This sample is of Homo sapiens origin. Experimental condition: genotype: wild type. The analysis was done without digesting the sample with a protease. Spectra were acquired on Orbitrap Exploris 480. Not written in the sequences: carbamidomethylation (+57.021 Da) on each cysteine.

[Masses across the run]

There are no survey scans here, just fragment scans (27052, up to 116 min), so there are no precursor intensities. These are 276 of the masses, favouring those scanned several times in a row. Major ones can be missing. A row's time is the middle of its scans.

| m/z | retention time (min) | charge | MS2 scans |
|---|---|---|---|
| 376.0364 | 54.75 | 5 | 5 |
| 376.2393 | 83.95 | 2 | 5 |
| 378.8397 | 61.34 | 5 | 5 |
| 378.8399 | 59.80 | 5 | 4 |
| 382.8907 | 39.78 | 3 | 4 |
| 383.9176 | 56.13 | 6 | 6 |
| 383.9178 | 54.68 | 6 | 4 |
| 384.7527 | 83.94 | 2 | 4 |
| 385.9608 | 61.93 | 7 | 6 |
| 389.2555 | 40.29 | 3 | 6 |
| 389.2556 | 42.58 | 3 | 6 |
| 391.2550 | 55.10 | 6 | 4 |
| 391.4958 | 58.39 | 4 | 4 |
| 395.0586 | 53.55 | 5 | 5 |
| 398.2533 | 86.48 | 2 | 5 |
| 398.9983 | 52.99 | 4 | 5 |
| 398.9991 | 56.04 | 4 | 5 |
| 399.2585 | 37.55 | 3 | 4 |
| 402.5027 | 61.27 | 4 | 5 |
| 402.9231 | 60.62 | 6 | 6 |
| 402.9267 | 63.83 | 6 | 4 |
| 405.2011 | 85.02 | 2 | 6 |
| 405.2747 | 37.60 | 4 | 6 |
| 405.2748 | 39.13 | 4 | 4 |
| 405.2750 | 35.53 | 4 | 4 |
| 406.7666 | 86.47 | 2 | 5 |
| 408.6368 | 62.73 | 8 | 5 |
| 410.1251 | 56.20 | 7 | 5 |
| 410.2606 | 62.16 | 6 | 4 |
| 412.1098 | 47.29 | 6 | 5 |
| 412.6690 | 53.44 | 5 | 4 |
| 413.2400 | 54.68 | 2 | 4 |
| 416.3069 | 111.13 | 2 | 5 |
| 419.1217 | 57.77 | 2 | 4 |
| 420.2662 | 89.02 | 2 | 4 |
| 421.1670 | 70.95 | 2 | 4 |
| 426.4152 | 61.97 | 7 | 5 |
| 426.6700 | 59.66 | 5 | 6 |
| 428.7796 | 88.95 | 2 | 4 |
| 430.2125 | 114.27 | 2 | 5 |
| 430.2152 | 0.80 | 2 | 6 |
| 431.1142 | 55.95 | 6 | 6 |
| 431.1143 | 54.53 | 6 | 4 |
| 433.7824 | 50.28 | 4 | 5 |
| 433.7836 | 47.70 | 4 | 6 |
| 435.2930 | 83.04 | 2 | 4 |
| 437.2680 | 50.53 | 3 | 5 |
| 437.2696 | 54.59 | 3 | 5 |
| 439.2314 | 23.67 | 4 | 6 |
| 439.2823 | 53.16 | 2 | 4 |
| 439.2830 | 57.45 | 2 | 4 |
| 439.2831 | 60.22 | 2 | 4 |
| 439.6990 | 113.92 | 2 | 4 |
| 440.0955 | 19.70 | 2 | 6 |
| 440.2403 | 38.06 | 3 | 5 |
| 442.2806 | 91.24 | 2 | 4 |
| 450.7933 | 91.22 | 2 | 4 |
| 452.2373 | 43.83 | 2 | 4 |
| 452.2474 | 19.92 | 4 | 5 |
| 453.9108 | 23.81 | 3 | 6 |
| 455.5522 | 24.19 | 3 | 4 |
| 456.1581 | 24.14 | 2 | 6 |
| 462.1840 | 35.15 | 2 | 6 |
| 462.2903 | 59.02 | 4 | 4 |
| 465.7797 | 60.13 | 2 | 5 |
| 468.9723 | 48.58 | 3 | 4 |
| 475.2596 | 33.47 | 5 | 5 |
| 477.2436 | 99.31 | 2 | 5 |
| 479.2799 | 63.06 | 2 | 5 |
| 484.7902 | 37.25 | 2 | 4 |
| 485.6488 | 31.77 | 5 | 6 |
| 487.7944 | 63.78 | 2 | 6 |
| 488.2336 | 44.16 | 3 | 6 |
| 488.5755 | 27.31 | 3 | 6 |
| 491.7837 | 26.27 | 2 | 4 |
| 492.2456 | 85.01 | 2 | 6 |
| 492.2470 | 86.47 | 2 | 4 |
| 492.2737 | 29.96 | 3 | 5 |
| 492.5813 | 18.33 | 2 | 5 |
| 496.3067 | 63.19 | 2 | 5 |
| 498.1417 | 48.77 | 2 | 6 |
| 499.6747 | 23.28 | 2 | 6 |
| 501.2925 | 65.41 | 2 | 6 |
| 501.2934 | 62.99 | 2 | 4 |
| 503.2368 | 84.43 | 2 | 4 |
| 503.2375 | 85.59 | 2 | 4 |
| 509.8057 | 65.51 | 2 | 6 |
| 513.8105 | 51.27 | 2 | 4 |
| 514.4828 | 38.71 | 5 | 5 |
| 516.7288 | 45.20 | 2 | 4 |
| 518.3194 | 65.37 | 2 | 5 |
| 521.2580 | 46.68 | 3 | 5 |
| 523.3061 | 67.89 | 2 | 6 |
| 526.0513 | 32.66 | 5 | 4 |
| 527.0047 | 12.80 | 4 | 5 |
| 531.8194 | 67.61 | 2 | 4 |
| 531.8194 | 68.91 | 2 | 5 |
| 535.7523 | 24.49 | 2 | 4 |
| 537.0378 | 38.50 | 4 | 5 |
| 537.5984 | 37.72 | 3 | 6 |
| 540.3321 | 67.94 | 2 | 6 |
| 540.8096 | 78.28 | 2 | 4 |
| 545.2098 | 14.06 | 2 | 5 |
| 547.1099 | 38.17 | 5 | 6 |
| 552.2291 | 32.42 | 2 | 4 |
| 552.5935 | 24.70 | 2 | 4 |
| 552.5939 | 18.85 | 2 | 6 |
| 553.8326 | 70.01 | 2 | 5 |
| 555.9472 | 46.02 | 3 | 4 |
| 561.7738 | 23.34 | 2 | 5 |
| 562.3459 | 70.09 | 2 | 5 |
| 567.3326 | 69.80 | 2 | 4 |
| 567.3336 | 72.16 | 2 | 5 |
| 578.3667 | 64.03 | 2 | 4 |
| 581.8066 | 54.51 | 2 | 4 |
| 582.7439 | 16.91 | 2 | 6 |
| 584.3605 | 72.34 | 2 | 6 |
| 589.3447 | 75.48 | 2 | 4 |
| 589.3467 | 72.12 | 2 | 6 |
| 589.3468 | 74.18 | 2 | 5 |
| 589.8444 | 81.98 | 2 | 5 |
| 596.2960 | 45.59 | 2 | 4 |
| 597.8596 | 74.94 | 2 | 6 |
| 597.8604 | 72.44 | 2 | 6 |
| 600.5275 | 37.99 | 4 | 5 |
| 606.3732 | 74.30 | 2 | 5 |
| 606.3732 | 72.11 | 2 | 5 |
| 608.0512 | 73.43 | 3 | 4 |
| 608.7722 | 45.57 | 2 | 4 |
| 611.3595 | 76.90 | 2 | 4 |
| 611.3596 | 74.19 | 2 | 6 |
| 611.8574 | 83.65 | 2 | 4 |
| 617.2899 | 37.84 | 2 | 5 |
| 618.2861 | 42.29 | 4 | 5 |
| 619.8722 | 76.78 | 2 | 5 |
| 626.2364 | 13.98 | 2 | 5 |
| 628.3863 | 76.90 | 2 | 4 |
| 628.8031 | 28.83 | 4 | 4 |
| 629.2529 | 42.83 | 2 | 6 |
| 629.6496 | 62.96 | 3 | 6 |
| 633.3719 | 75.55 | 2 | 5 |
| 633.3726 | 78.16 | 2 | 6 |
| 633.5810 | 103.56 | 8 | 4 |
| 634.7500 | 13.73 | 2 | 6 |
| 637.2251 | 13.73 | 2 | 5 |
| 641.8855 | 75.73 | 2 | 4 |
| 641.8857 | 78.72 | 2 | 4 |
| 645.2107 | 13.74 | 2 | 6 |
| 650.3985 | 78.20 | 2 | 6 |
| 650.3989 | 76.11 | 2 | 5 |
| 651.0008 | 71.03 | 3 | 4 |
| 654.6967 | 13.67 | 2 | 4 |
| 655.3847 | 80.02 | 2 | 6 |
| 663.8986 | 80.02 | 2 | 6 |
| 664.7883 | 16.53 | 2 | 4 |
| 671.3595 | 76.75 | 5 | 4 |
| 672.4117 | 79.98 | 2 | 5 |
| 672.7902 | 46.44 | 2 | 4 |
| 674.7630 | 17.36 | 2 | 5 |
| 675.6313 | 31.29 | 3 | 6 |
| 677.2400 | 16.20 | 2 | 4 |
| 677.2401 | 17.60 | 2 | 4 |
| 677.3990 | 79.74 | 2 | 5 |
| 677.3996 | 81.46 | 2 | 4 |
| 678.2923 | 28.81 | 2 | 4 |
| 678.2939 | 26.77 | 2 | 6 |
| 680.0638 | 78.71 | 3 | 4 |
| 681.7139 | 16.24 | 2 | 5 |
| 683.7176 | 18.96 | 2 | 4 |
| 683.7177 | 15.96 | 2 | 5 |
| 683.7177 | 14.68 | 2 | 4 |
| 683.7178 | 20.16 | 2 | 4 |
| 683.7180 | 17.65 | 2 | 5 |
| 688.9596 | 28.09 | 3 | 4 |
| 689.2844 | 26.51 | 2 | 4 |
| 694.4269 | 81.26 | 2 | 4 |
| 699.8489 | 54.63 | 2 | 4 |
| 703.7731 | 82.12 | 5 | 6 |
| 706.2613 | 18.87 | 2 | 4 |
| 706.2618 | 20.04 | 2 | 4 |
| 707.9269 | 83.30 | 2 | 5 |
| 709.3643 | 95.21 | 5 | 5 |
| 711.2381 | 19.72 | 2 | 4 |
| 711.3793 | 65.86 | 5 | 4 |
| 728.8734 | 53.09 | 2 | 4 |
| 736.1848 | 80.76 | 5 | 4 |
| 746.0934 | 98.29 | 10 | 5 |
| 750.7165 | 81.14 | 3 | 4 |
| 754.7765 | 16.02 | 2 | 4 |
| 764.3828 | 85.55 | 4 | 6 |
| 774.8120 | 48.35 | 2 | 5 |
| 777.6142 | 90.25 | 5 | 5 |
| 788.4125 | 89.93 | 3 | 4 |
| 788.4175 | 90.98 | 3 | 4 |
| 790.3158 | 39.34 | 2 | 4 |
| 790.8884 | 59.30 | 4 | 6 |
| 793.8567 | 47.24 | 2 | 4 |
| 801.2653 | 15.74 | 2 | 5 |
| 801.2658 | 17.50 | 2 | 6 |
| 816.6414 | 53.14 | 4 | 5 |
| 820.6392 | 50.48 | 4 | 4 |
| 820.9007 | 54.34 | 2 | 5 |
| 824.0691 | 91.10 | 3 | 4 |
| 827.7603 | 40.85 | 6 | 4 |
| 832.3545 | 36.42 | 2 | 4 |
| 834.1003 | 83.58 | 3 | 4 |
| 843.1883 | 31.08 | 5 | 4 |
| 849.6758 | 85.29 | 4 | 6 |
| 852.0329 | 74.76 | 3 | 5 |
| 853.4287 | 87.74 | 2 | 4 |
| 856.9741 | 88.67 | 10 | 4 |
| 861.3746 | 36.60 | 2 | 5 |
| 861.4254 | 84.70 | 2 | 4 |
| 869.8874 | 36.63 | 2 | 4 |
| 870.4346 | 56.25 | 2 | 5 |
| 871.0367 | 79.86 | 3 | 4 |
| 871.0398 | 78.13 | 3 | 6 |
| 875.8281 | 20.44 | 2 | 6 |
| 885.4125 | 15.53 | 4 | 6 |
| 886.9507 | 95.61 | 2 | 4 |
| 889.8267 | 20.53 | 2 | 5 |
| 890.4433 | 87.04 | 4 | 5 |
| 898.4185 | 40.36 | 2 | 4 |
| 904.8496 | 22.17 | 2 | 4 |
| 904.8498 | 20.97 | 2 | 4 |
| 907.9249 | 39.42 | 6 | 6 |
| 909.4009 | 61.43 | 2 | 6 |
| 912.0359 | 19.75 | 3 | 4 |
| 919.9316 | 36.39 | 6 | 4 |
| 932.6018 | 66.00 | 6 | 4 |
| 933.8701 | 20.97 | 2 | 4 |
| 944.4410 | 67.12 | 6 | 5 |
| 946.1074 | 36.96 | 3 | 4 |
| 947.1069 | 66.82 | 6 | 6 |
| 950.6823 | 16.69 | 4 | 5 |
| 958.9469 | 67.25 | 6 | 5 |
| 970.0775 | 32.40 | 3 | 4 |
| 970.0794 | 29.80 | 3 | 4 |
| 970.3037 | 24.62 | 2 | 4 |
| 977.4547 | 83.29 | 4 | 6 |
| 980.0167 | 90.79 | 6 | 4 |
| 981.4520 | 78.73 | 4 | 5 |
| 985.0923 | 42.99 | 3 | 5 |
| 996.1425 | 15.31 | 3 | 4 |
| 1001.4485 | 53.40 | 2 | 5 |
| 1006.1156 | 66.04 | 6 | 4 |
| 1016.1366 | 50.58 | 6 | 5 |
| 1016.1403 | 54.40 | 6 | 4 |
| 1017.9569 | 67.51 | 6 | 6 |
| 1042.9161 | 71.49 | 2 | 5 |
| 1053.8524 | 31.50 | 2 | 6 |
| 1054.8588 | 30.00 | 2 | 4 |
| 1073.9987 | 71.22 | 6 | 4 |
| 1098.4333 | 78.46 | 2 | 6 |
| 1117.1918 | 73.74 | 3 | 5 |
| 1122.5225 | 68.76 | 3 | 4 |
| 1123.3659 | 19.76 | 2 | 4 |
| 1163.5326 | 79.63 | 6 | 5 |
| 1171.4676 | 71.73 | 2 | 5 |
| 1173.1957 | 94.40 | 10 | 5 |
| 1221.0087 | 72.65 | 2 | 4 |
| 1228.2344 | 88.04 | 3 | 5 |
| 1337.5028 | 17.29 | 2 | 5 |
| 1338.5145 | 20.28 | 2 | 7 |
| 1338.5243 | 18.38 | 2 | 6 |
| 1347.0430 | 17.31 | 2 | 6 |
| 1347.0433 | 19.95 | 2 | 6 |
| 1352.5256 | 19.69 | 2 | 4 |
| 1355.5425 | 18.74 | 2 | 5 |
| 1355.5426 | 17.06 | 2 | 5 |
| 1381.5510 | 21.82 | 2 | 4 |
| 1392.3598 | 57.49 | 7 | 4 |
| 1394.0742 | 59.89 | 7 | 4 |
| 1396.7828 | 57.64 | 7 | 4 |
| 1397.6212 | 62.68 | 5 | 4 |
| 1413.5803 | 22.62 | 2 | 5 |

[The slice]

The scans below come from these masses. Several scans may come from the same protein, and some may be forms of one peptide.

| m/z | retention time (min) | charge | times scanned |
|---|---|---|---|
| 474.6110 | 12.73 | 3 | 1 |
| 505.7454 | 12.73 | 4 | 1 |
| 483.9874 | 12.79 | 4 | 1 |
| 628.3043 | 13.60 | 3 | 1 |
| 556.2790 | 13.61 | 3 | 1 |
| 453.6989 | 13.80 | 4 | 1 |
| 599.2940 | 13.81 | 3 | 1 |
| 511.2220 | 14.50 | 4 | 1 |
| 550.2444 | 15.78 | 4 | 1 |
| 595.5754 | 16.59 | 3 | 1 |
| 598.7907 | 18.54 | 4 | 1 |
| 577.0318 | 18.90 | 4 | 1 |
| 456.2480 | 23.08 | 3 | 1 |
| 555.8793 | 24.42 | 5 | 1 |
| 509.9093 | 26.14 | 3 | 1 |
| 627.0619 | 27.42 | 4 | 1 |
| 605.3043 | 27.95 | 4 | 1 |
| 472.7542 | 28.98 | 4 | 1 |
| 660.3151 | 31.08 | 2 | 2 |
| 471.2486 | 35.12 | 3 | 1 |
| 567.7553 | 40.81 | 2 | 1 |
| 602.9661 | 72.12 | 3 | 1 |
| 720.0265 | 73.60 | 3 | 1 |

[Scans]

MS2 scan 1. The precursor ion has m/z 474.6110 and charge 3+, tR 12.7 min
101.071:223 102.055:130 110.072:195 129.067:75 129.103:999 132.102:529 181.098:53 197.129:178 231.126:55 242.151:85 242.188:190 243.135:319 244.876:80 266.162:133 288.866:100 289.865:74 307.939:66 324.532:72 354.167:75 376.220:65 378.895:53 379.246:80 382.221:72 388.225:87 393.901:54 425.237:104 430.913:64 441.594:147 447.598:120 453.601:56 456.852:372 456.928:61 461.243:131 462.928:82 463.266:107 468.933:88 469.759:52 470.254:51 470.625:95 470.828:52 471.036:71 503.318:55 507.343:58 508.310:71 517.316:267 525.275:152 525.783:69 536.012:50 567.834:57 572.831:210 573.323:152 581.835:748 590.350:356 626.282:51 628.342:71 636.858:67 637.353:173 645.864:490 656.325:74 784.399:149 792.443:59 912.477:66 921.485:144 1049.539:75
Fragment assignments: Q immonium (101.07), E immonium (102.06), H immonium (110.07), y1 (132.10), y2-H2O (242.15), b2 (242.19), y2-NH3 (243.14), b3 (379.25), precursor-NH3+++ (468.93), b4 (507.34), b9-H2O++ (508.31), b9++ (517.32), b10-H2O++ (572.83), b10-NH3++ (573.32), b10++ (581.84), b11-H2O++ (636.86), b11-NH3++ (637.35), b11++ (645.86), internal PKATEE (656.33)
ID: LKHKPKATEEQL
Match probability: 0.95
Source protein: Albumin (ALB, P02769, Bos taurus), a common contaminant

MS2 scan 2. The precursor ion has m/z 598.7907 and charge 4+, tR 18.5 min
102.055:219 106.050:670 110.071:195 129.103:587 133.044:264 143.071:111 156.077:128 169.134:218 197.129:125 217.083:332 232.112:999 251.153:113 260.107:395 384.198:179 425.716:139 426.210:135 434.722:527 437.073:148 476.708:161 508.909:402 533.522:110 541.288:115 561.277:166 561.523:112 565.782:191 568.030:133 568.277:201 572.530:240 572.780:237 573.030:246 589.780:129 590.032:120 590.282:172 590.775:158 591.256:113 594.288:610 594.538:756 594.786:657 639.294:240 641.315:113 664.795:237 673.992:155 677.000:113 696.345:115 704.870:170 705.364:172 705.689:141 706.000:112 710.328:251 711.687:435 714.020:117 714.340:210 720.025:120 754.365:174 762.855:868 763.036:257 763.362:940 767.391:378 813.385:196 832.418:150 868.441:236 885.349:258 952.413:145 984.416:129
Fragment assignments: E immonium (102.06), y1 (106.05), H immonium (110.07), a1 (133.04), internal PV-CO (169.13), internal PV (197.13), y2-H2O (217.08), a2 (232.11), internal LH (251.15), b2 (260.11), b6++ (384.20), b7-H2O++ (425.72), b7-NH3++ (426.21), b7++ (434.72), y13+++ (508.91), precursor-H2O++++ (594.29), precursor-NH3++++ (594.54), precursor-NH3++++ 13C (594.79), b5 (639.29), y11++ (664.80), y17+++ (673.99), b12++ (704.87), y18+++ (711.69), y12++ (714.34), b18+++ (720.03), y13++ (762.86), b19+++ (763.04), y13++ 13C (763.36), b6 (767.39), y14++ (813.39), b7 (868.44), y7 (885.35), y8 (984.42)
ID: CVLHEKTPVSEKVTKCCTES
Match probability: 0.99
Source protein: Albumin (ALB, P02769, Bos taurus), a common contaminant

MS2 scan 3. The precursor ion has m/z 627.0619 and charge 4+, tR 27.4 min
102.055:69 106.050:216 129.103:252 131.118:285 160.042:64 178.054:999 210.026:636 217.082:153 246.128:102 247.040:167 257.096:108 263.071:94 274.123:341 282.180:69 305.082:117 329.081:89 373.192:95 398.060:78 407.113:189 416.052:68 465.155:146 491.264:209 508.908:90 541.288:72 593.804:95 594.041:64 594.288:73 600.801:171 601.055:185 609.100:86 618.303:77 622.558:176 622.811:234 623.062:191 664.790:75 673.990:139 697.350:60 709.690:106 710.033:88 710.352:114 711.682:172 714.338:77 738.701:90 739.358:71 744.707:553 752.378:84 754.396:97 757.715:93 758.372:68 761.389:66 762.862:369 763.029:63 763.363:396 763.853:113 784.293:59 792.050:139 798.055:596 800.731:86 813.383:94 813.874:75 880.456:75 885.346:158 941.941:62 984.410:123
Compared with scan 2, this peptide measures about 113.08 Da heavier. Shared peaks include that scan's y8, y11++, y12++, y13++, y13+++, y14++, y17+++ and y18+++. Shifted by that mass, divided by the ion's charge: scan 2's b2 to 373.19 (b3 here), b5 to 752.38 (b6 here), b7++ to 491.26 (b8++ here), b18+++ to 757.72 (b19+++ here), b19+++ to 800.73 (b20+++ here).
Fragment assignments: E immonium (102.06), y1 (106.05), y2-H2O (217.08), a2 (246.13), b2 (274.12), b3 (373.19), b8++ (491.26), y13+++ (508.91), precursor-H2O++++ (622.56), precursor-NH3++++ (622.81), precursor-NH3++++ 13C (623.06), y11++ (664.79), y17+++ (673.99), y18+++ (711.68), y12++ (714.34), y19+++ (744.71), b6 (752.38), b19+++ (757.72), y13++ (762.86), y13++ 13C (763.36), y6 (784.29), y20+++ (798.06), b20+++ (800.73), y14++ (813.38), y7 (885.35), y16++ (941.94), y8 (984.41)
ID: LCVLHEKTPVSEKVTKCCTES
Match probability: 0.99
Source protein: Albumin (ALB, P02769, Bos taurus), a common contaminant

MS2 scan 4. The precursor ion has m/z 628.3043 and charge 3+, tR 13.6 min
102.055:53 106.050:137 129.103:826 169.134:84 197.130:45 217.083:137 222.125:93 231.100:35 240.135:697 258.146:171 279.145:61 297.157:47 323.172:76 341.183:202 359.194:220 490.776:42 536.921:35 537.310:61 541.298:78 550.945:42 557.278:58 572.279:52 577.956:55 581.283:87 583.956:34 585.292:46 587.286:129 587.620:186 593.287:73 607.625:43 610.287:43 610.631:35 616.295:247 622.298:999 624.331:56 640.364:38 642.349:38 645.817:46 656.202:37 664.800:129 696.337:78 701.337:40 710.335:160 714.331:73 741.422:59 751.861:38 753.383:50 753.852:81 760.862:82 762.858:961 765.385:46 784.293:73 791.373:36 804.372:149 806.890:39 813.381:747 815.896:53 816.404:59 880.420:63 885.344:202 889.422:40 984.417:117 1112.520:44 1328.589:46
Against scan 2, this peptide measures about 509.24 Da lighter. Recurring here: that scan's y1, y7, y8, y11++, y12++, y13++ and y14++. Shifted by that mass: that scan's b6 to 258.15 (b2 here), b7 to 359.19 (b3 here).
Fragment assignments: a1 (102.06), y1 (106.05), internal PV-CO (169.13), internal PV (197.13), y2-H2O (217.08), internal TE (231.10), b2-H2O (240.14), b2 (258.15), b3-H2O (341.18), b3 (359.19), b9-H2O++ (490.78), b5-H2O (537.31), b10-H2O++ (541.30), y15+++ (585.29), precursor-H2O+++ (622.30), internal PVSEKV (640.36), b6 (642.35), y5 (656.20), y11++ (664.80), y12++ (714.33), b7-H2O (753.38), y13-H2O++ (753.85), y13++ (762.86), b13-H2O++ (765.39), y6 (784.29), y14-H2O++ (804.37), y14++ (813.38), b14-H2O++ (815.90), b14-H2O++ 13C (816.40), b15-H2O++ (880.42), y7 (885.34), b15++ (889.42), y8 (984.42), y9 (1112.52), y11 (1328.59)
ID: EKTPVSEKVTKCCTES
Match probability: 0.99
Source protein: Albumin (ALB, P02769, Bos taurus), a common contaminant

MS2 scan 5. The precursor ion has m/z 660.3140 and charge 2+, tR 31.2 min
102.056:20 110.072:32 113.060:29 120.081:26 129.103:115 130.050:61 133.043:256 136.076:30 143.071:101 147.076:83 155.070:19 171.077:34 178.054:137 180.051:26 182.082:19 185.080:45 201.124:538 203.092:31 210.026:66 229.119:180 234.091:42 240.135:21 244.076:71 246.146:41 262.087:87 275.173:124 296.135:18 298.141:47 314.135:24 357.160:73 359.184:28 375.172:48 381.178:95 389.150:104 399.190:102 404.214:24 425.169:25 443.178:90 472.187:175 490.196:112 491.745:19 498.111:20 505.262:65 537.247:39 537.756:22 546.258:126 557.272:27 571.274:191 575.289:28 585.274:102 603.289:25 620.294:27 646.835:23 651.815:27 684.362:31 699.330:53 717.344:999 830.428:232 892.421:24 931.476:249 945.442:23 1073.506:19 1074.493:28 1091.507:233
Fragment assignments: E immonium (102.06), y1-NH3 (130.05), C(cam) immonium (133.04), y1 (147.08), a2 (201.12), b2 (229.12), internal CT-CO (234.09), internal CT-H2O (244.08), internal CT (262.09), y2 (275.17), internal PDT (314.14), internal ICT-H2O (357.16), internal ICT (375.17), b3 (389.15), y3 (404.21), internal PDTE (443.18), b4-H2O (472.19), b4 (490.20), y4 (505.26), y9-H2O++ (537.25), y9++ (546.26), internal PDTEK (571.27), a5 (575.29), b5-H2O (585.27), b5 (603.29), y5 (620.29), y6-H2O (699.33), y6 (717.34), y7 (830.43), y8 (931.48), y9-H2O (1073.51), y9-NH3 (1074.49), y9 (1091.51)
ID: DICTLPDTEKQ
Match probability: 0.99
Source protein: Albumin (ALB, P02769, Bos taurus), a common contaminant

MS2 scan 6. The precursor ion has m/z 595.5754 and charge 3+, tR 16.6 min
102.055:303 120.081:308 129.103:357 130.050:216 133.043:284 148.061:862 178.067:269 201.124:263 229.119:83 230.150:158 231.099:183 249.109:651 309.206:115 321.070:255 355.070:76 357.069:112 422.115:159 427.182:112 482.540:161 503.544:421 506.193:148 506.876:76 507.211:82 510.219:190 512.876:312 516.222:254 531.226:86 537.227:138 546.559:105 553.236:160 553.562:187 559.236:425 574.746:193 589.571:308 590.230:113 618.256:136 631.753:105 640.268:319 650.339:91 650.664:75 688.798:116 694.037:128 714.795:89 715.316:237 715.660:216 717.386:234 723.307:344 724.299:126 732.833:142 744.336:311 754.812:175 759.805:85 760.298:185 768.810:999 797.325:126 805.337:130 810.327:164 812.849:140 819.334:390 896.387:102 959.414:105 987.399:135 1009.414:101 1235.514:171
Fragment assignments: E immonium (102.06), y1-H2O (130.05), a1 (133.04), y1 (148.06), internal TK (230.15), y2-H2O (231.10), y2 (249.11), b2 (321.07), b3 (422.12), y4 (506.19), b9++ (574.75), precursor-H2O+++ (589.57), y10++ (618.26), b10-NH3++ (631.75), b10++ (640.27), b11++ (688.80), y12++ (732.83), b12-H2O++ (759.81), b12-NH3++ (760.30), b12++ (768.81), b13-H2O++ (810.33), y13++ (812.85), b13++ (819.33), y8 (1009.41), y10 (1235.51)
ID: CCTKPESERMPCTE
Match probability: 0.99
Source protein: Albumin (ALB, P02769, Bos taurus), a common contaminant

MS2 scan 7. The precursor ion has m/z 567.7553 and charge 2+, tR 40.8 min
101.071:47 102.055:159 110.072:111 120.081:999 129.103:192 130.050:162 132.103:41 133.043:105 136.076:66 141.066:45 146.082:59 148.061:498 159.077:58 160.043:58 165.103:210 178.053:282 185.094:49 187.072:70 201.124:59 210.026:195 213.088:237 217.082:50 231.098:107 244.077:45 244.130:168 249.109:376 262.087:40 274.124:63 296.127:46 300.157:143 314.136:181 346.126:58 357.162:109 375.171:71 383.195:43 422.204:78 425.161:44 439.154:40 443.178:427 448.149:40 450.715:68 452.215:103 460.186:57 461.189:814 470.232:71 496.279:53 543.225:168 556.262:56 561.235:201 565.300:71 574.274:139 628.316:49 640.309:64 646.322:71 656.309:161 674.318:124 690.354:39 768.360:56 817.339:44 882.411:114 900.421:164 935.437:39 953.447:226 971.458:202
Fragment assignments: E immonium (102.06), y1-H2O (130.05), C(cam) immonium (133.04), y1 (148.06), a2 (159.08), internal PD-CO (185.09), b2 (187.07), internal PD (213.09), internal DT (217.08), y2-H2O (231.10), internal CT-H2O (244.08), y2 (249.11), internal CT (262.09), internal IC (274.12), internal PDT-H2O (296.13), b3 (300.16), internal PDT (314.14), y3-H2O (346.13), internal ICT-H2O (357.16), internal ICT (375.17), y4-H2O (443.18), b4 (460.19), y4 (461.19), b5-H2O (543.23), y5-H2O (556.26), b5 (561.24), y5 (574.27), a6 (646.32), b6-H2O (656.31), b6 (674.32), y7-H2O (817.34)
ID: ADICTLPDTE
Match probability: 0.99
Source protein: Albumin (ALB, P02769, Bos taurus), a common contaminant

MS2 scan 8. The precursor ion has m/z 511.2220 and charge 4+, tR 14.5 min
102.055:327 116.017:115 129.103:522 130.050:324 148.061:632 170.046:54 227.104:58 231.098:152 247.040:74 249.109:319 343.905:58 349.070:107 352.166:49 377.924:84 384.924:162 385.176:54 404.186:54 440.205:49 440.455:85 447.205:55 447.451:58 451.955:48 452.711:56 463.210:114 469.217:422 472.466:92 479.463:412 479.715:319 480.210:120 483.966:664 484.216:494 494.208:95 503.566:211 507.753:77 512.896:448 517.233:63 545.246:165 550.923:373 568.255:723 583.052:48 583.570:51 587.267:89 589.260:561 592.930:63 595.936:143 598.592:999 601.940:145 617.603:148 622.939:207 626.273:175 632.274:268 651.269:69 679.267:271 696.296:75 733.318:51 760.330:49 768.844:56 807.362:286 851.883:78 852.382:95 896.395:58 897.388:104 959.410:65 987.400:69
Relative to scan 6, this peptide measures about 257.15 Da heavier. Shared peaks include that scan's y1 and y2. Moved by the same mass, divided by the ion's charge: scan 6's b3 to 679.27 (b5 here), b10++ to 768.84 (b12++ here), b12++ to 897.39 (b14++ here).
Fragment assignments: E immonium (102.06), y1-H2O (130.05), y1 (148.06), y2-H2O (231.10), y2 (249.11), b6++ (404.19), b7++ (452.71), b11+++ (469.22), b12+++ (512.90), b8++ (517.23), b13+++ (545.25), b14+++ (598.59), b15+++ (632.27), a5 (651.27), b5 (679.27), b12-NH3++ (760.33), b12++ (768.84), b6 (807.36), b14++ (897.39)
ID: TRCCTKPESERMPCTE
Match probability: 0.99
Source protein: Albumin (ALB, P02769, Bos taurus), a common contaminant

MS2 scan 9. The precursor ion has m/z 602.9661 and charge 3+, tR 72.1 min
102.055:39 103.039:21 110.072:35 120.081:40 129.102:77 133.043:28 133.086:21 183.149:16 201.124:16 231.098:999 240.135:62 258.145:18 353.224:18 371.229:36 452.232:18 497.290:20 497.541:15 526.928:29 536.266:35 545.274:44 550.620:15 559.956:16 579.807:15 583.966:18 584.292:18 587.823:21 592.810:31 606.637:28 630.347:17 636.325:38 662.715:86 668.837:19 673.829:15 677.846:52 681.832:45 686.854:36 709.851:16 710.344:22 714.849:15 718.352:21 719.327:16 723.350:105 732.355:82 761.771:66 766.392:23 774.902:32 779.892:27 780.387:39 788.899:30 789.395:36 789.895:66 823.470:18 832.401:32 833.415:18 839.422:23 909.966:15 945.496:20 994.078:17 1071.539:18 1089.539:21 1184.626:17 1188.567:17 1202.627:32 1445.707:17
Fragment assignments: a1 (102.06), H immonium (110.07), F immonium (120.08), C(cam) immonium (133.04), y2 (231.10), b2-H2O (240.14), b2 (258.15), b3 (371.23), b9-H2O++ (536.27), b9++ (545.27), b10-H2O++ (592.81), b11++ (681.83), y6 (718.35), b12-H2O++ (723.35), b12++ (732.36), b13-H2O++ (779.89), b13-NH3++ (780.39), b13++ (788.90), b13++ 13C (789.40), b13++ 13C2 (789.90), y14++ (839.42), b9-H2O (1071.54), b9 (1089.54), b10-H2O (1184.63), b10 (1202.63), b12-H2O (1445.71)
ID: EKLFTFHADICTLPD
Match probability: 0.99
Source protein: Albumin (ALB, P02769, Bos taurus), a common contaminant

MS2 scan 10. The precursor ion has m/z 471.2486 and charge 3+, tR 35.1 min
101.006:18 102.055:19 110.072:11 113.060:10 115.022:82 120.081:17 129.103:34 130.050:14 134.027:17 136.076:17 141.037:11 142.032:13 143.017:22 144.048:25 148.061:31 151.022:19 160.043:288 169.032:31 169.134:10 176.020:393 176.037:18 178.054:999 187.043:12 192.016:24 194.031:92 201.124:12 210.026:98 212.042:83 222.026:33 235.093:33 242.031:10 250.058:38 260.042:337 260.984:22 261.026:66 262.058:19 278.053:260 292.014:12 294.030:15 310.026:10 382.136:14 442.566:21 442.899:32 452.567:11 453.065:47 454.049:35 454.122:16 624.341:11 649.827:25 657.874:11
Fragment assignments: E immonium (102.06), H immonium (110.07), y1-H2O (130.05), y1 (148.06), y2 (235.09), y11++ (649.83)
ID: LCVLHEKTPVSE
Match probability: 0.90
Source protein: Albumin (ALB, P02769, Bos taurus), a common contaminant

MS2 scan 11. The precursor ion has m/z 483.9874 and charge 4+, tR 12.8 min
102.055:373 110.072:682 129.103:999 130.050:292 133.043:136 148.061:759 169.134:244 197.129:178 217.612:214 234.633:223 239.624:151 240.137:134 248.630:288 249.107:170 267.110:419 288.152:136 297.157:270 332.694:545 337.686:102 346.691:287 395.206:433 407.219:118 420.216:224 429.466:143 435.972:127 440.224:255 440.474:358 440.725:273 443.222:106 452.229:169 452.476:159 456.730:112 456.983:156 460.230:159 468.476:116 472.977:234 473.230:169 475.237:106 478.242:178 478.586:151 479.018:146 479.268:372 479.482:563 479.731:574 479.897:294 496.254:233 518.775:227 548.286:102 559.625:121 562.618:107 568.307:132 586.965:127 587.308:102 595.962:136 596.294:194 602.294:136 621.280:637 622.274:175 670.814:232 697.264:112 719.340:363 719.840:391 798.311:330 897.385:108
Fragment assignments: E immonium (102.06), H immonium (110.07), y1-H2O (130.05), C(cam) immonium (133.04), y1 (148.06), internal PV-CO (169.13), internal PV (197.13), b4-H2O++ (239.62), b4++ (248.63), y2 (249.11), b2 (267.11), b5-H2O++ (288.15), b5++ (297.16), b6-H2O++ (337.69), b6++ (346.69), b3 (395.21), b4-H2O (478.24), precursor-H2O++++ (479.48), precursor-NH3++++ (479.73), y12+++ (479.90), b4 (496.25), b9++ (518.78), b10++ (568.31), b15+++ (595.96), b15+++ 13C (596.29), y10++ (621.28), y11++ (670.81), y5 (697.26), y12++ (719.34), y12++ 13C (719.84), y6 (798.31), y7 (897.39)
ID: HEKTPVSEKVTKCCTE
Match probability: 0.99
Source protein: Albumin (ALB, P02769, Bos taurus), a common contaminant

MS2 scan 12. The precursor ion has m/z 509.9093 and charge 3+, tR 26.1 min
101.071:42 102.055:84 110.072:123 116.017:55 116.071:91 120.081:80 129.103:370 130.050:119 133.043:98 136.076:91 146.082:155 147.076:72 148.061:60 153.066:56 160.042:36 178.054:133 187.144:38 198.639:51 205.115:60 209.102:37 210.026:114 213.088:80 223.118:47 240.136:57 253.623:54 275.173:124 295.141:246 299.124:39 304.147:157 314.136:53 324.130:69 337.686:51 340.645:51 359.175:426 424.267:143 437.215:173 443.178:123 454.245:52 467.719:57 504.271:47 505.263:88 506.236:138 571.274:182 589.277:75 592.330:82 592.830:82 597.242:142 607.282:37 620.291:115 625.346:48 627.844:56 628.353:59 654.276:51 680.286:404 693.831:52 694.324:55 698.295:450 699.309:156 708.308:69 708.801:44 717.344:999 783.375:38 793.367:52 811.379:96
Against scan 5, the neutral mass is about 208.09 Da heavier. Shared peaks include scan 5's y1, y2, y4, y5 and y6. Moved by the same mass: scan 5's b2 to 437.22 (b4 here), b3 to 597.24 (b5 here), b4 to 698.30 (b6 here), b5 to 811.38 (b7 here).
Fragment assignments: Q immonium (101.07), E immonium (102.06), H immonium (110.07), y1-NH3 (130.05), C(cam) immonium (133.04), y1 (147.08), b2 (209.10), internal PD (213.09), y2 (275.17), b5++ (299.12), internal PDT (314.14), b3 (324.13), b6-H2O++ (340.65), y6++ (359.18), b4 (437.22), internal PDTE (443.18), y4 (505.26), internal PDTEK (571.27), b5 (597.24), y5 (620.29), b6-H2O (680.29), b6 (698.30), y6 (717.34), b7-H2O (793.37), b7 (811.38)
ID: HADICTLPDTEKQ
Match probability: 0.99
Source protein: Albumin (ALB, P02769, Bos taurus), a common contaminant

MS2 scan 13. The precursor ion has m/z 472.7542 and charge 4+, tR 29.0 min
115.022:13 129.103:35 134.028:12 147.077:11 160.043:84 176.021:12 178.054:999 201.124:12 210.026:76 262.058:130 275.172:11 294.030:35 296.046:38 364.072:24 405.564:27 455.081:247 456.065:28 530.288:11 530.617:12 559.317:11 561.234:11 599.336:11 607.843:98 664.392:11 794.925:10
Fragment assignments: y1 (147.08), y2 (275.17), y10+++ (405.56), y13+++ (530.29), y9++ (559.32), b5 (561.23), y10++ (607.84), y13++ (794.93)
ID: ADICTLPDTEKQIKKQ
Match probability: 0.90
Source protein: Albumin (ALB, P02769, Bos taurus), a common contaminant

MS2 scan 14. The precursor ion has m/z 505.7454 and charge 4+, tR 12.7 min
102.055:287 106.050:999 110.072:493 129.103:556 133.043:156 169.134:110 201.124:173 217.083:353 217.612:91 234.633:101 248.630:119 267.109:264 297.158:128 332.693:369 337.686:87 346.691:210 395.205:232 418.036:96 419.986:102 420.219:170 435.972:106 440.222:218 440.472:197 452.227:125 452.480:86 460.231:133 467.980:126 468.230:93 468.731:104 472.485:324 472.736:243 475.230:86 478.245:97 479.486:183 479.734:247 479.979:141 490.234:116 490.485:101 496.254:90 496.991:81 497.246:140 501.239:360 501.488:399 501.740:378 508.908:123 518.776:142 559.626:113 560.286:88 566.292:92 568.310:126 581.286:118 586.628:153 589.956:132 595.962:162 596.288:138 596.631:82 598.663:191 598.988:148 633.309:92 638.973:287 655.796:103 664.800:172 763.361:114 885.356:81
Compared with scan 11, the neutral mass is about 87.03 Da heavier. Shared peaks include that scan's b3, b4, b4++, b5++, b6++, b9++, b10++ and b15+++. Shifted by that mass, divided by the ion's charge: that scan's y10++ to 664.80 (y11++ here), y12+++ to 508.91 (y13+++ here).
Fragment assignments: E immonium (102.06), y1 (106.05), H immonium (110.07), C(cam) immonium (133.04), internal VT (201.12), y2-H2O (217.08), b4++ (248.63), b2 (267.11), b5++ (297.16), b6-H2O++ (337.69), b6++ (346.69), b3 (395.21), b4-H2O (478.25), b4 (496.25), precursor-H2O++++ (501.24), precursor-NH3++++ (501.49), precursor-NH3++++ 13C (501.74), y13+++ (508.91), b9++ (518.78), b10++ (568.31), b15+++ (595.96), b16+++ (638.97), y11-H2O++ (655.80), y11++ (664.80)
ID: HEKTPVSEKVTKCCTES
Match probability: 0.99
Source protein: Albumin (ALB, P02769, Bos taurus), a common contaminant

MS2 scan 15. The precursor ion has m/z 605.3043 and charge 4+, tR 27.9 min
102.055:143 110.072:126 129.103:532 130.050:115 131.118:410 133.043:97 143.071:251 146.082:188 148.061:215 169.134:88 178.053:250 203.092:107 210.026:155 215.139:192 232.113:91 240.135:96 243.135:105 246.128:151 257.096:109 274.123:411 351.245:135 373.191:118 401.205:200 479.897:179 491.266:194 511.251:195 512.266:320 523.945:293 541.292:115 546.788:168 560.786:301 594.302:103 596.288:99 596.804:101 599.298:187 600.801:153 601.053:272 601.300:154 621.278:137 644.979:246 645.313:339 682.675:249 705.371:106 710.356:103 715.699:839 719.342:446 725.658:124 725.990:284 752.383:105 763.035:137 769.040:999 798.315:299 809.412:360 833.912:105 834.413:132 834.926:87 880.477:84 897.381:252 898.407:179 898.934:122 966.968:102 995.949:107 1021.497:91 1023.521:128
Compared with scan 3, the neutral mass is about 87.03 Da lighter. The peaks in common include scan 3's b2, b3, b6 and b8++. Shifted by that mass, divided by the ion's charge: that scan's y7 to 798.32 (y6 here), y8 to 897.38 (y7 here), y11++ to 621.28 (y10++ here), y13++ to 719.34 (y12++ here), y13+++ to 479.90 (y12+++ here).
Fragment assignments: E immonium (102.06), H immonium (110.07), y1-H2O (130.05), C(cam) immonium (133.04), y1 (148.06), a2 (246.13), b2 (274.12), b3 (373.19), y12+++ (479.90), b8++ (491.27), y15+++ (599.30), precursor-H2O++++ (600.80), precursor-NH3++++ (601.05), precursor-NH3++++ 13C (601.30), y10++ (621.28), y16+++ (644.98), y16+++ 13C (645.31), y17+++ (682.68), y18+++ (715.70), y12++ (719.34), b6 (752.38), y19+++ (769.04), y6 (798.32), y14++ (833.91), y14++ 13C (834.41), b7 (880.48), y7 (897.38), y16++ (966.97), y17++ (1023.52)
ID: LCVLHEKTPVSEKVTKCCTE
Match probability: 0.99
Source protein: Albumin (ALB, P02769, Bos taurus), a common contaminant

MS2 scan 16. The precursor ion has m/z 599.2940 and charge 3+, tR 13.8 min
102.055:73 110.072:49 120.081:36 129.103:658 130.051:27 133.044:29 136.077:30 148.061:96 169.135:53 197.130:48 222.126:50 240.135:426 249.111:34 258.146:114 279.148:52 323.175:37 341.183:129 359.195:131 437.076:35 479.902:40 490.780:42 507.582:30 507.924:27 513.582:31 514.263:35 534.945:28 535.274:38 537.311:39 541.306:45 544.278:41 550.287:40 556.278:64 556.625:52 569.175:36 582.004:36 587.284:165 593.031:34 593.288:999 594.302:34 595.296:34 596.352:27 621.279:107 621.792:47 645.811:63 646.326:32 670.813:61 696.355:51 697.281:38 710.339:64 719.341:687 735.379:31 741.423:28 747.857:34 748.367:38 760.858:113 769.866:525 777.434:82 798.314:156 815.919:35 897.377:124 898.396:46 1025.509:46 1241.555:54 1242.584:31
Against scan 4, the neutral mass is about 87.03 Da lighter. Shared peaks include scan 4's b2 and b3. Shifted by that mass, divided by the ion's charge: scan 4's y5 to 569.18 (y4 here), y7 to 798.31 (y6 here), y8 to 897.38 (y7 here), y11 to 1241.56 (y10 here), y11++ to 621.28 (y10++ here).
Fragment assignments: a1 (102.06), y1-H2O (130.05), C(cam) immonium (133.04), y1 (148.06), internal PV-CO (169.14), internal PV (197.13), b2-H2O (240.14), y2 (249.11), b2 (258.15), b3-H2O (341.18), b3 (359.20), b9-H2O++ (490.78), y13+++ (513.58), b5-H2O (537.31), b10-H2O++ (541.31), y14+++ (556.28), y4 (569.18), precursor-H2O+++ (593.29), y10++ (621.28), y11++ (670.81), y12-H2O++ (710.34), y12++ (719.34), y13-H2O++ (760.86), y13++ (769.87), y6 (798.31), y7 (897.38), y10 (1241.56)
ID: EKTPVSEKVTKCCTE
Match probability: 0.99
Source protein: Albumin (ALB, P02769, Bos taurus), a common contaminant

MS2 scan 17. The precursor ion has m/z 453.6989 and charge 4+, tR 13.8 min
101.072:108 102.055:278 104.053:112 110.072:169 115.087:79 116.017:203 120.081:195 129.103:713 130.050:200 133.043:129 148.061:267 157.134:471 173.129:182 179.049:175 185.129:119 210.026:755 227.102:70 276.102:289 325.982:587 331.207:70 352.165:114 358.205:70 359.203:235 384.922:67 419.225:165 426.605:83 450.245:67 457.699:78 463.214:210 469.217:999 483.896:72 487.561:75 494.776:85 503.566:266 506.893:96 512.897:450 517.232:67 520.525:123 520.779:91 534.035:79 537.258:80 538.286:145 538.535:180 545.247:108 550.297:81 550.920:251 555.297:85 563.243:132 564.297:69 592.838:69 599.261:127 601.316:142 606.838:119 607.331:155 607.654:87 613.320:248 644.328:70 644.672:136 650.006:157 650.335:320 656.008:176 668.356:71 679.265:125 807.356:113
Relative to scan 8, this peptide measures about 230.09 Da lighter. Shared peaks include scan 8's b5, b6, b8++, b11+++, b12+++ and b13+++.
Fragment assignments: E immonium (102.06), M immonium (104.05), C(cam) immonium (133.04), y1 (179.05), y2 (276.10), b11+++ (469.22), b12+++ (512.90), b8++ (517.23), b13+++ (545.25), y4 (563.24), b5 (679.27), b6 (807.36)
ID: TRCCTKPESERMPC
Match probability: 0.99
Source protein: Albumin (ALB, P02769, Bos taurus), a common contaminant

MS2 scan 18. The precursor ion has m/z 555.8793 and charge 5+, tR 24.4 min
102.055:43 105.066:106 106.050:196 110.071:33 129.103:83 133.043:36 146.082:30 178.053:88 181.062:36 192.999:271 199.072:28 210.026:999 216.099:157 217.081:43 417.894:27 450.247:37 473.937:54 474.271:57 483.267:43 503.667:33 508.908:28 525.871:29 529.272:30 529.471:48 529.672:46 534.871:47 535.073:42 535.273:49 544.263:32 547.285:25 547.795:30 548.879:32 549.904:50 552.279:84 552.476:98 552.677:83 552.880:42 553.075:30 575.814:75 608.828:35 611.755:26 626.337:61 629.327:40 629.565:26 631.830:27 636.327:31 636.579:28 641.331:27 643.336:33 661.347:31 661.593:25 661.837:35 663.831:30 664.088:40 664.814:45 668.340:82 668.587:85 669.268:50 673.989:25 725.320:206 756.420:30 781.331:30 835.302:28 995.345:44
Compared with scan 3, this peptide measures about 270.14 Da heavier. Shared peaks include that scan's y1, y13+++ and y17+++. Shifted by that mass, divided by the ion's charge: scan 3's b2 to 544.26 (b4 here), b3 to 643.34 (b5 here), b8++ to 626.34 (b10++ here).
Fragment assignments: E immonium (102.06), y1 (106.05), H immonium (110.07), C(cam) immonium (133.04), y2-H2O (217.08), b10+++ (417.89), b11+++ (450.25), b12+++ (483.27), y13+++ (508.91), b4 (544.26), precursor-H2O^5 (552.28), precursor-NH3^5 (552.48), precursor-NH3^5 13C (552.68), precursor-NH3^5 13C2 (552.88), b9++ (575.81), b10++ (626.34), b5 (643.34), y17+++ (673.99), b6 (756.42)
ID: NRLCVLHEKTPVSEKVTKCCTES
Match probability: 0.90
Source protein: Albumin (ALB, P02769, Bos taurus), a common contaminant

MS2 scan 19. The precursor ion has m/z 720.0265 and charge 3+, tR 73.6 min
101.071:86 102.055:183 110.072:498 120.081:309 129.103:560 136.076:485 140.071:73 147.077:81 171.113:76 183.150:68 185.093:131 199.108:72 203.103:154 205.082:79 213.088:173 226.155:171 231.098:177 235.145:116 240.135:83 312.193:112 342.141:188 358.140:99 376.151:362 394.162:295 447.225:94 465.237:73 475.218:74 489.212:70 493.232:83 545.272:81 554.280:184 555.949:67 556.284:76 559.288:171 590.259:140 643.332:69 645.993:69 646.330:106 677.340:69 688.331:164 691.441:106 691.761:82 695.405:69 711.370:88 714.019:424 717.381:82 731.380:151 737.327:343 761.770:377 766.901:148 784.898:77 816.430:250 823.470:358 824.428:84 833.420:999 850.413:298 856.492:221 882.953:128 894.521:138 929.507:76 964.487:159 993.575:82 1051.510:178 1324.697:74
Fragment assignments: a1 (102.06), H immonium (110.07), F immonium (120.08), Y immonium (136.08), a2 (203.10), y2 (205.08), b2-H2O (213.09), internal PK (226.16), b2 (231.10), y3 (342.14), b3-H2O (376.15), b3 (394.16), a4 (465.24), b4-H2O (475.22), y4 (489.21), b4 (493.23), y9-H2O++ (545.27), y9++ (554.28), internal PKAFD (559.29), y5 (590.26), internal PKAFDE (688.33), b12++ (711.37), precursor-H2O+++ (714.02), y6 (737.33), b13++ (784.90), y14++ (833.42), y7 (850.41), y15++ (882.95), y16++ (964.49), b9 (1051.51)
ID: ETYVPKAFDEKLFTFHAD
Match probability: 0.99
Source protein: Albumin (ALB, P02769, Bos taurus), a common contaminant

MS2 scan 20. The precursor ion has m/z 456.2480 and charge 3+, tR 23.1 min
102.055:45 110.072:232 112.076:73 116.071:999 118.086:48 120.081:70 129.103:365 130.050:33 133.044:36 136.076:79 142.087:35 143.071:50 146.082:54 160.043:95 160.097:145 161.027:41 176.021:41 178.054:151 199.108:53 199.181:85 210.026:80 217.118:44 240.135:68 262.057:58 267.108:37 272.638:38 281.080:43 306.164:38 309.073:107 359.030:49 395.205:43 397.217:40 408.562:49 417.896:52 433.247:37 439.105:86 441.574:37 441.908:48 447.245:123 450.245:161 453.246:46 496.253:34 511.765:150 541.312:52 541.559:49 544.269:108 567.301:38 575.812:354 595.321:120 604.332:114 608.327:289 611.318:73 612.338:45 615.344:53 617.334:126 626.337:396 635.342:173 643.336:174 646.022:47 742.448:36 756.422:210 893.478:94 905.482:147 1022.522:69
Compared with scan 18, this peptide measures about 1408.64 Da lighter. Recurring here: that scan's b4, b5, b6, b9++ and b10++.
Fragment assignments: E immonium (102.06), H immonium (110.07), y1 (116.07), C(cam) immonium (133.04), y2-H2O (199.11), y2 (217.12), internal HE (267.11), b4++ (272.64), y5++ (306.16), internal HEK (395.21), b7++ (447.25), precursor-H2O+++ (450.25), internal HEKT (496.25), b8++ (511.77), b4 (544.27), b9-NH3++ (567.30), b9++ (575.81), y5 (611.32), a5 (615.34), b10-H2O++ (617.33), b10++ (626.34), b5 (643.34), b6 (756.42), b7 (893.48), b8 (1022.52)
ID: NRLCVLHEKTP
Match probability: 0.99
Source protein: Albumin (ALB, P02769, Bos taurus), a common contaminant

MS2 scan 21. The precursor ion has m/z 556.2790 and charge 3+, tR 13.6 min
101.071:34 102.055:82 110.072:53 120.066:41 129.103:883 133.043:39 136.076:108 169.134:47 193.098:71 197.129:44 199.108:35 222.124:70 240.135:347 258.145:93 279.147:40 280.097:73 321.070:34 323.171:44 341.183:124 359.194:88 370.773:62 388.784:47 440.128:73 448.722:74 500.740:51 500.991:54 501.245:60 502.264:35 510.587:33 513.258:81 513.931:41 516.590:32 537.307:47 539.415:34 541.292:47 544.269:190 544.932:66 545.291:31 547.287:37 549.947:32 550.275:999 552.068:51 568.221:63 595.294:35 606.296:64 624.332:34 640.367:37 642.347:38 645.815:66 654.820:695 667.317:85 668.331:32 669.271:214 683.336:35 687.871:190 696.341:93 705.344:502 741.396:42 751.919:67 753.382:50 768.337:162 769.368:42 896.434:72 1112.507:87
Against scan 16, the neutral mass is about 129.05 Da lighter. Recurring here: scan 16's b2 and b3. Shifted by that mass: that scan's y2 to 120.07 (y1 here), y4 to 440.13 (y3 here), y6 to 669.27 (y5 here), y7 to 768.34 (y6 here), y10 to 1112.51 (y9 here).
Fragment assignments: a1 (102.06), y1 (120.07), C(cam) immonium (133.04), internal PV-CO (169.13), internal PV (197.13), internal TP (199.11), b2-H2O (240.14), b2 (258.15), y2 (280.10), internal CC (321.07), b3-H2O (341.18), b3 (359.19), y3 (440.13), y7++ (448.72), b5-H2O (537.31), precursor-H2O+++ (550.28), y4 (568.22), y10++ (606.30), b6-H2O (624.33), internal PVSEKV (640.37), b6 (642.35), y11-H2O++ (645.82), y11++ (654.82), y5 (669.27), y12-H2O++ (696.34), y12++ (705.34), b7-H2O (753.38), y6 (768.34), y7 (896.43), y9 (1112.51)
ID: EKTPVSEKVTKCCT
Match probability: 0.99
Source protein: Albumin (ALB, P02769, Bos taurus), a common contaminant

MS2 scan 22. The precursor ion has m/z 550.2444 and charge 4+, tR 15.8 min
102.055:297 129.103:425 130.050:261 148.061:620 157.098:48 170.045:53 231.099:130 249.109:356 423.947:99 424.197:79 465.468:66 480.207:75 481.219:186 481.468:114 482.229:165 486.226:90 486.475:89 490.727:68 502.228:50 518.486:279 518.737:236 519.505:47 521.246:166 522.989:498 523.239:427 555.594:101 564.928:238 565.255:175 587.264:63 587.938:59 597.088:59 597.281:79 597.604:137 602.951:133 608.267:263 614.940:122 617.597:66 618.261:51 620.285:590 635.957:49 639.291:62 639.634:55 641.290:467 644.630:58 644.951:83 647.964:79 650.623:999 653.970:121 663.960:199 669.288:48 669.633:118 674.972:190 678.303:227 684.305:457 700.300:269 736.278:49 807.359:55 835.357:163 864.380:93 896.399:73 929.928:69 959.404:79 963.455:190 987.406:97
Compared with scan 8, the neutral mass is about 156.09 Da heavier. Recurring here: that scan's y1 and y2. Shifted by that mass, divided by the ion's charge: that scan's b5 to 835.36 (b7 here), b6 to 963.46 (b8 here), b6++ to 482.23 (b8++ here), b11+++ to 521.25 (b13+++ here), b12+++ to 564.93 (b14+++ here).
Fragment assignments: E immonium (102.06), a2 (129.10), y1-H2O (130.05), y1 (148.06), b2 (157.10), y2-H2O (231.10), y2 (249.11), b8++ (482.23), internal ESER (502.23), b13+++ (521.25), b14+++ (564.93), b15+++ (597.28), y10++ (618.26), b16+++ (650.62), b17+++ (684.31), y17+++ (700.30), a7 (807.36), b7 (835.36), b8 (963.46)
ID: VGTRCCTKPESERMPCTE
Match probability: 0.99
Source protein: Albumin (ALB, P02769, Bos taurus), a common contaminant

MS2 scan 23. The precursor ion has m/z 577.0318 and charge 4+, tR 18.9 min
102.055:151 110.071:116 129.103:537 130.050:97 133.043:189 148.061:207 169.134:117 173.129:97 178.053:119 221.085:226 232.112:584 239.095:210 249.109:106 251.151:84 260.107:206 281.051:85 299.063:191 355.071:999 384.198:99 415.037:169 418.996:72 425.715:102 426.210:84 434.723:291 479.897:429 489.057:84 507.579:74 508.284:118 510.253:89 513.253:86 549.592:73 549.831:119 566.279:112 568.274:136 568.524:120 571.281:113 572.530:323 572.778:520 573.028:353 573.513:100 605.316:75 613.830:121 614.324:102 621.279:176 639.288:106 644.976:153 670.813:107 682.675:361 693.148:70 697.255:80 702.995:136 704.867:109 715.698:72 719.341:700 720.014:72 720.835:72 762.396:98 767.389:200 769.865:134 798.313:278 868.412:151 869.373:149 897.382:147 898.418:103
Relative to scan 2, this peptide measures about 87.04 Da lighter. The peaks in common include scan 2's b2, b5, b6, b6++, b7++, b12++ and b18+++. Moved by the same mass, divided by the ion's charge: that scan's y7 to 798.31 (y6 here), y8 to 897.38 (y7 here), y11++ to 621.28 (y10++ here), y12++ to 670.81 (y11++ here), y13++ to 719.34 (y12++ here).
Fragment assignments: E immonium (102.06), H immonium (110.07), y1-H2O (130.05), a1 (133.04), y1 (148.06), a2 (232.11), y2 (249.11), internal LH (251.15), b2 (260.11), b6++ (384.20), b7-H2O++ (425.72), b7-NH3++ (426.21), b7++ (434.72), y12+++ (479.90), b4 (510.25), precursor-H2O++++ (572.53), precursor-NH3++++ (572.78), precursor-NH3++++ 13C (573.03), y10++ (621.28), b5 (639.29), y16+++ (644.98), y11++ (670.81), y17+++ (682.68), b12++ (704.87), y18+++ (715.70), y12++ (719.34), b18+++ (720.01), b6 (767.39), y13++ (769.87), y6 (798.31), y7 (897.38)
ID: CVLHEKTPVSEKVTKCCTE
Match probability: 0.99
Source protein: Albumin (ALB, P02769, Bos taurus), a common contaminant

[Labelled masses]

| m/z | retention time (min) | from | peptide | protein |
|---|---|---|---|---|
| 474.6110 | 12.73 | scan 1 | LKHKPKATEEQL | ALB of Bos taurus, a contaminant |
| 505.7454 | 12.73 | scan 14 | HEKTPVSEKVTKCCTES | ALB of Bos taurus, a contaminant |
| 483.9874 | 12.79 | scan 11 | HEKTPVSEKVTKCCTE | ALB of Bos taurus, a contaminant |
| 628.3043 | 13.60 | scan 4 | EKTPVSEKVTKCCTES | ALB of Bos taurus, a contaminant |
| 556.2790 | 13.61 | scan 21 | EKTPVSEKVTKCCT | ALB of Bos taurus, a contaminant |
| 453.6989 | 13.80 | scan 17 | TRCCTKPESERMPC | ALB of Bos taurus, a contaminant |
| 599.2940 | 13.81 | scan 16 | EKTPVSEKVTKCCTE | ALB of Bos taurus, a contaminant |
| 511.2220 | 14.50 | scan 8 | TRCCTKPESERMPCTE | ALB of Bos taurus, a contaminant |
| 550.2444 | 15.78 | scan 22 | VGTRCCTKPESERMPCTE | ALB of Bos taurus, a contaminant |
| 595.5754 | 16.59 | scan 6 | CCTKPESERMPCTE | ALB of Bos taurus, a contaminant |
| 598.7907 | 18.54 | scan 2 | CVLHEKTPVSEKVTKCCTES | ALB of Bos taurus, a contaminant |
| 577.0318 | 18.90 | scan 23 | CVLHEKTPVSEKVTKCCTE | ALB of Bos taurus, a contaminant |
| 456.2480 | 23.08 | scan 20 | NRLCVLHEKTP | ALB of Bos taurus, a contaminant |
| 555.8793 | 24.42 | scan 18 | NRLCVLHEKTPVSEKVTKCCTES | ALB of Bos taurus, a contaminant |
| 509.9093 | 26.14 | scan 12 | HADICTLPDTEKQ | ALB of Bos taurus, a contaminant |
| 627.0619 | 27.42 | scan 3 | LCVLHEKTPVSEKVTKCCTES | ALB of Bos taurus, a contaminant |
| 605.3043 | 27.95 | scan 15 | LCVLHEKTPVSEKVTKCCTE | ALB of Bos taurus, a contaminant |
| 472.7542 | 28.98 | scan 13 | ADICTLPDTEKQIKKQ | ALB of Bos taurus, a contaminant |
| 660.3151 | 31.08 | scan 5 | DICTLPDTEKQ | ALB of Bos taurus, a contaminant |
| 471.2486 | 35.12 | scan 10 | LCVLHEKTPVSE | ALB of Bos taurus, a contaminant |
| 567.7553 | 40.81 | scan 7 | ADICTLPDTE | ALB of Bos taurus, a contaminant |
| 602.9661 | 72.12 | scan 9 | EKLFTFHADICTLPD | ALB of Bos taurus, a contaminant |
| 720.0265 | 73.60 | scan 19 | ETYVPKAFDEKLFTFHAD | ALB of Bos taurus, a contaminant |

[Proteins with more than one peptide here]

- Scans 1, 2, 3, 4, 5, 6, 7, 8, 9, 10, 11, 12, 13, 14, 15, 16, 17, 18, 19, 20, 21, 22 and 23: 23 peptides of Albumin (ALB, P02769, Bos taurus), a common contaminant. These scans cover residues 456-473, 481-503, 518-549 and 556-567 of its 607 residues.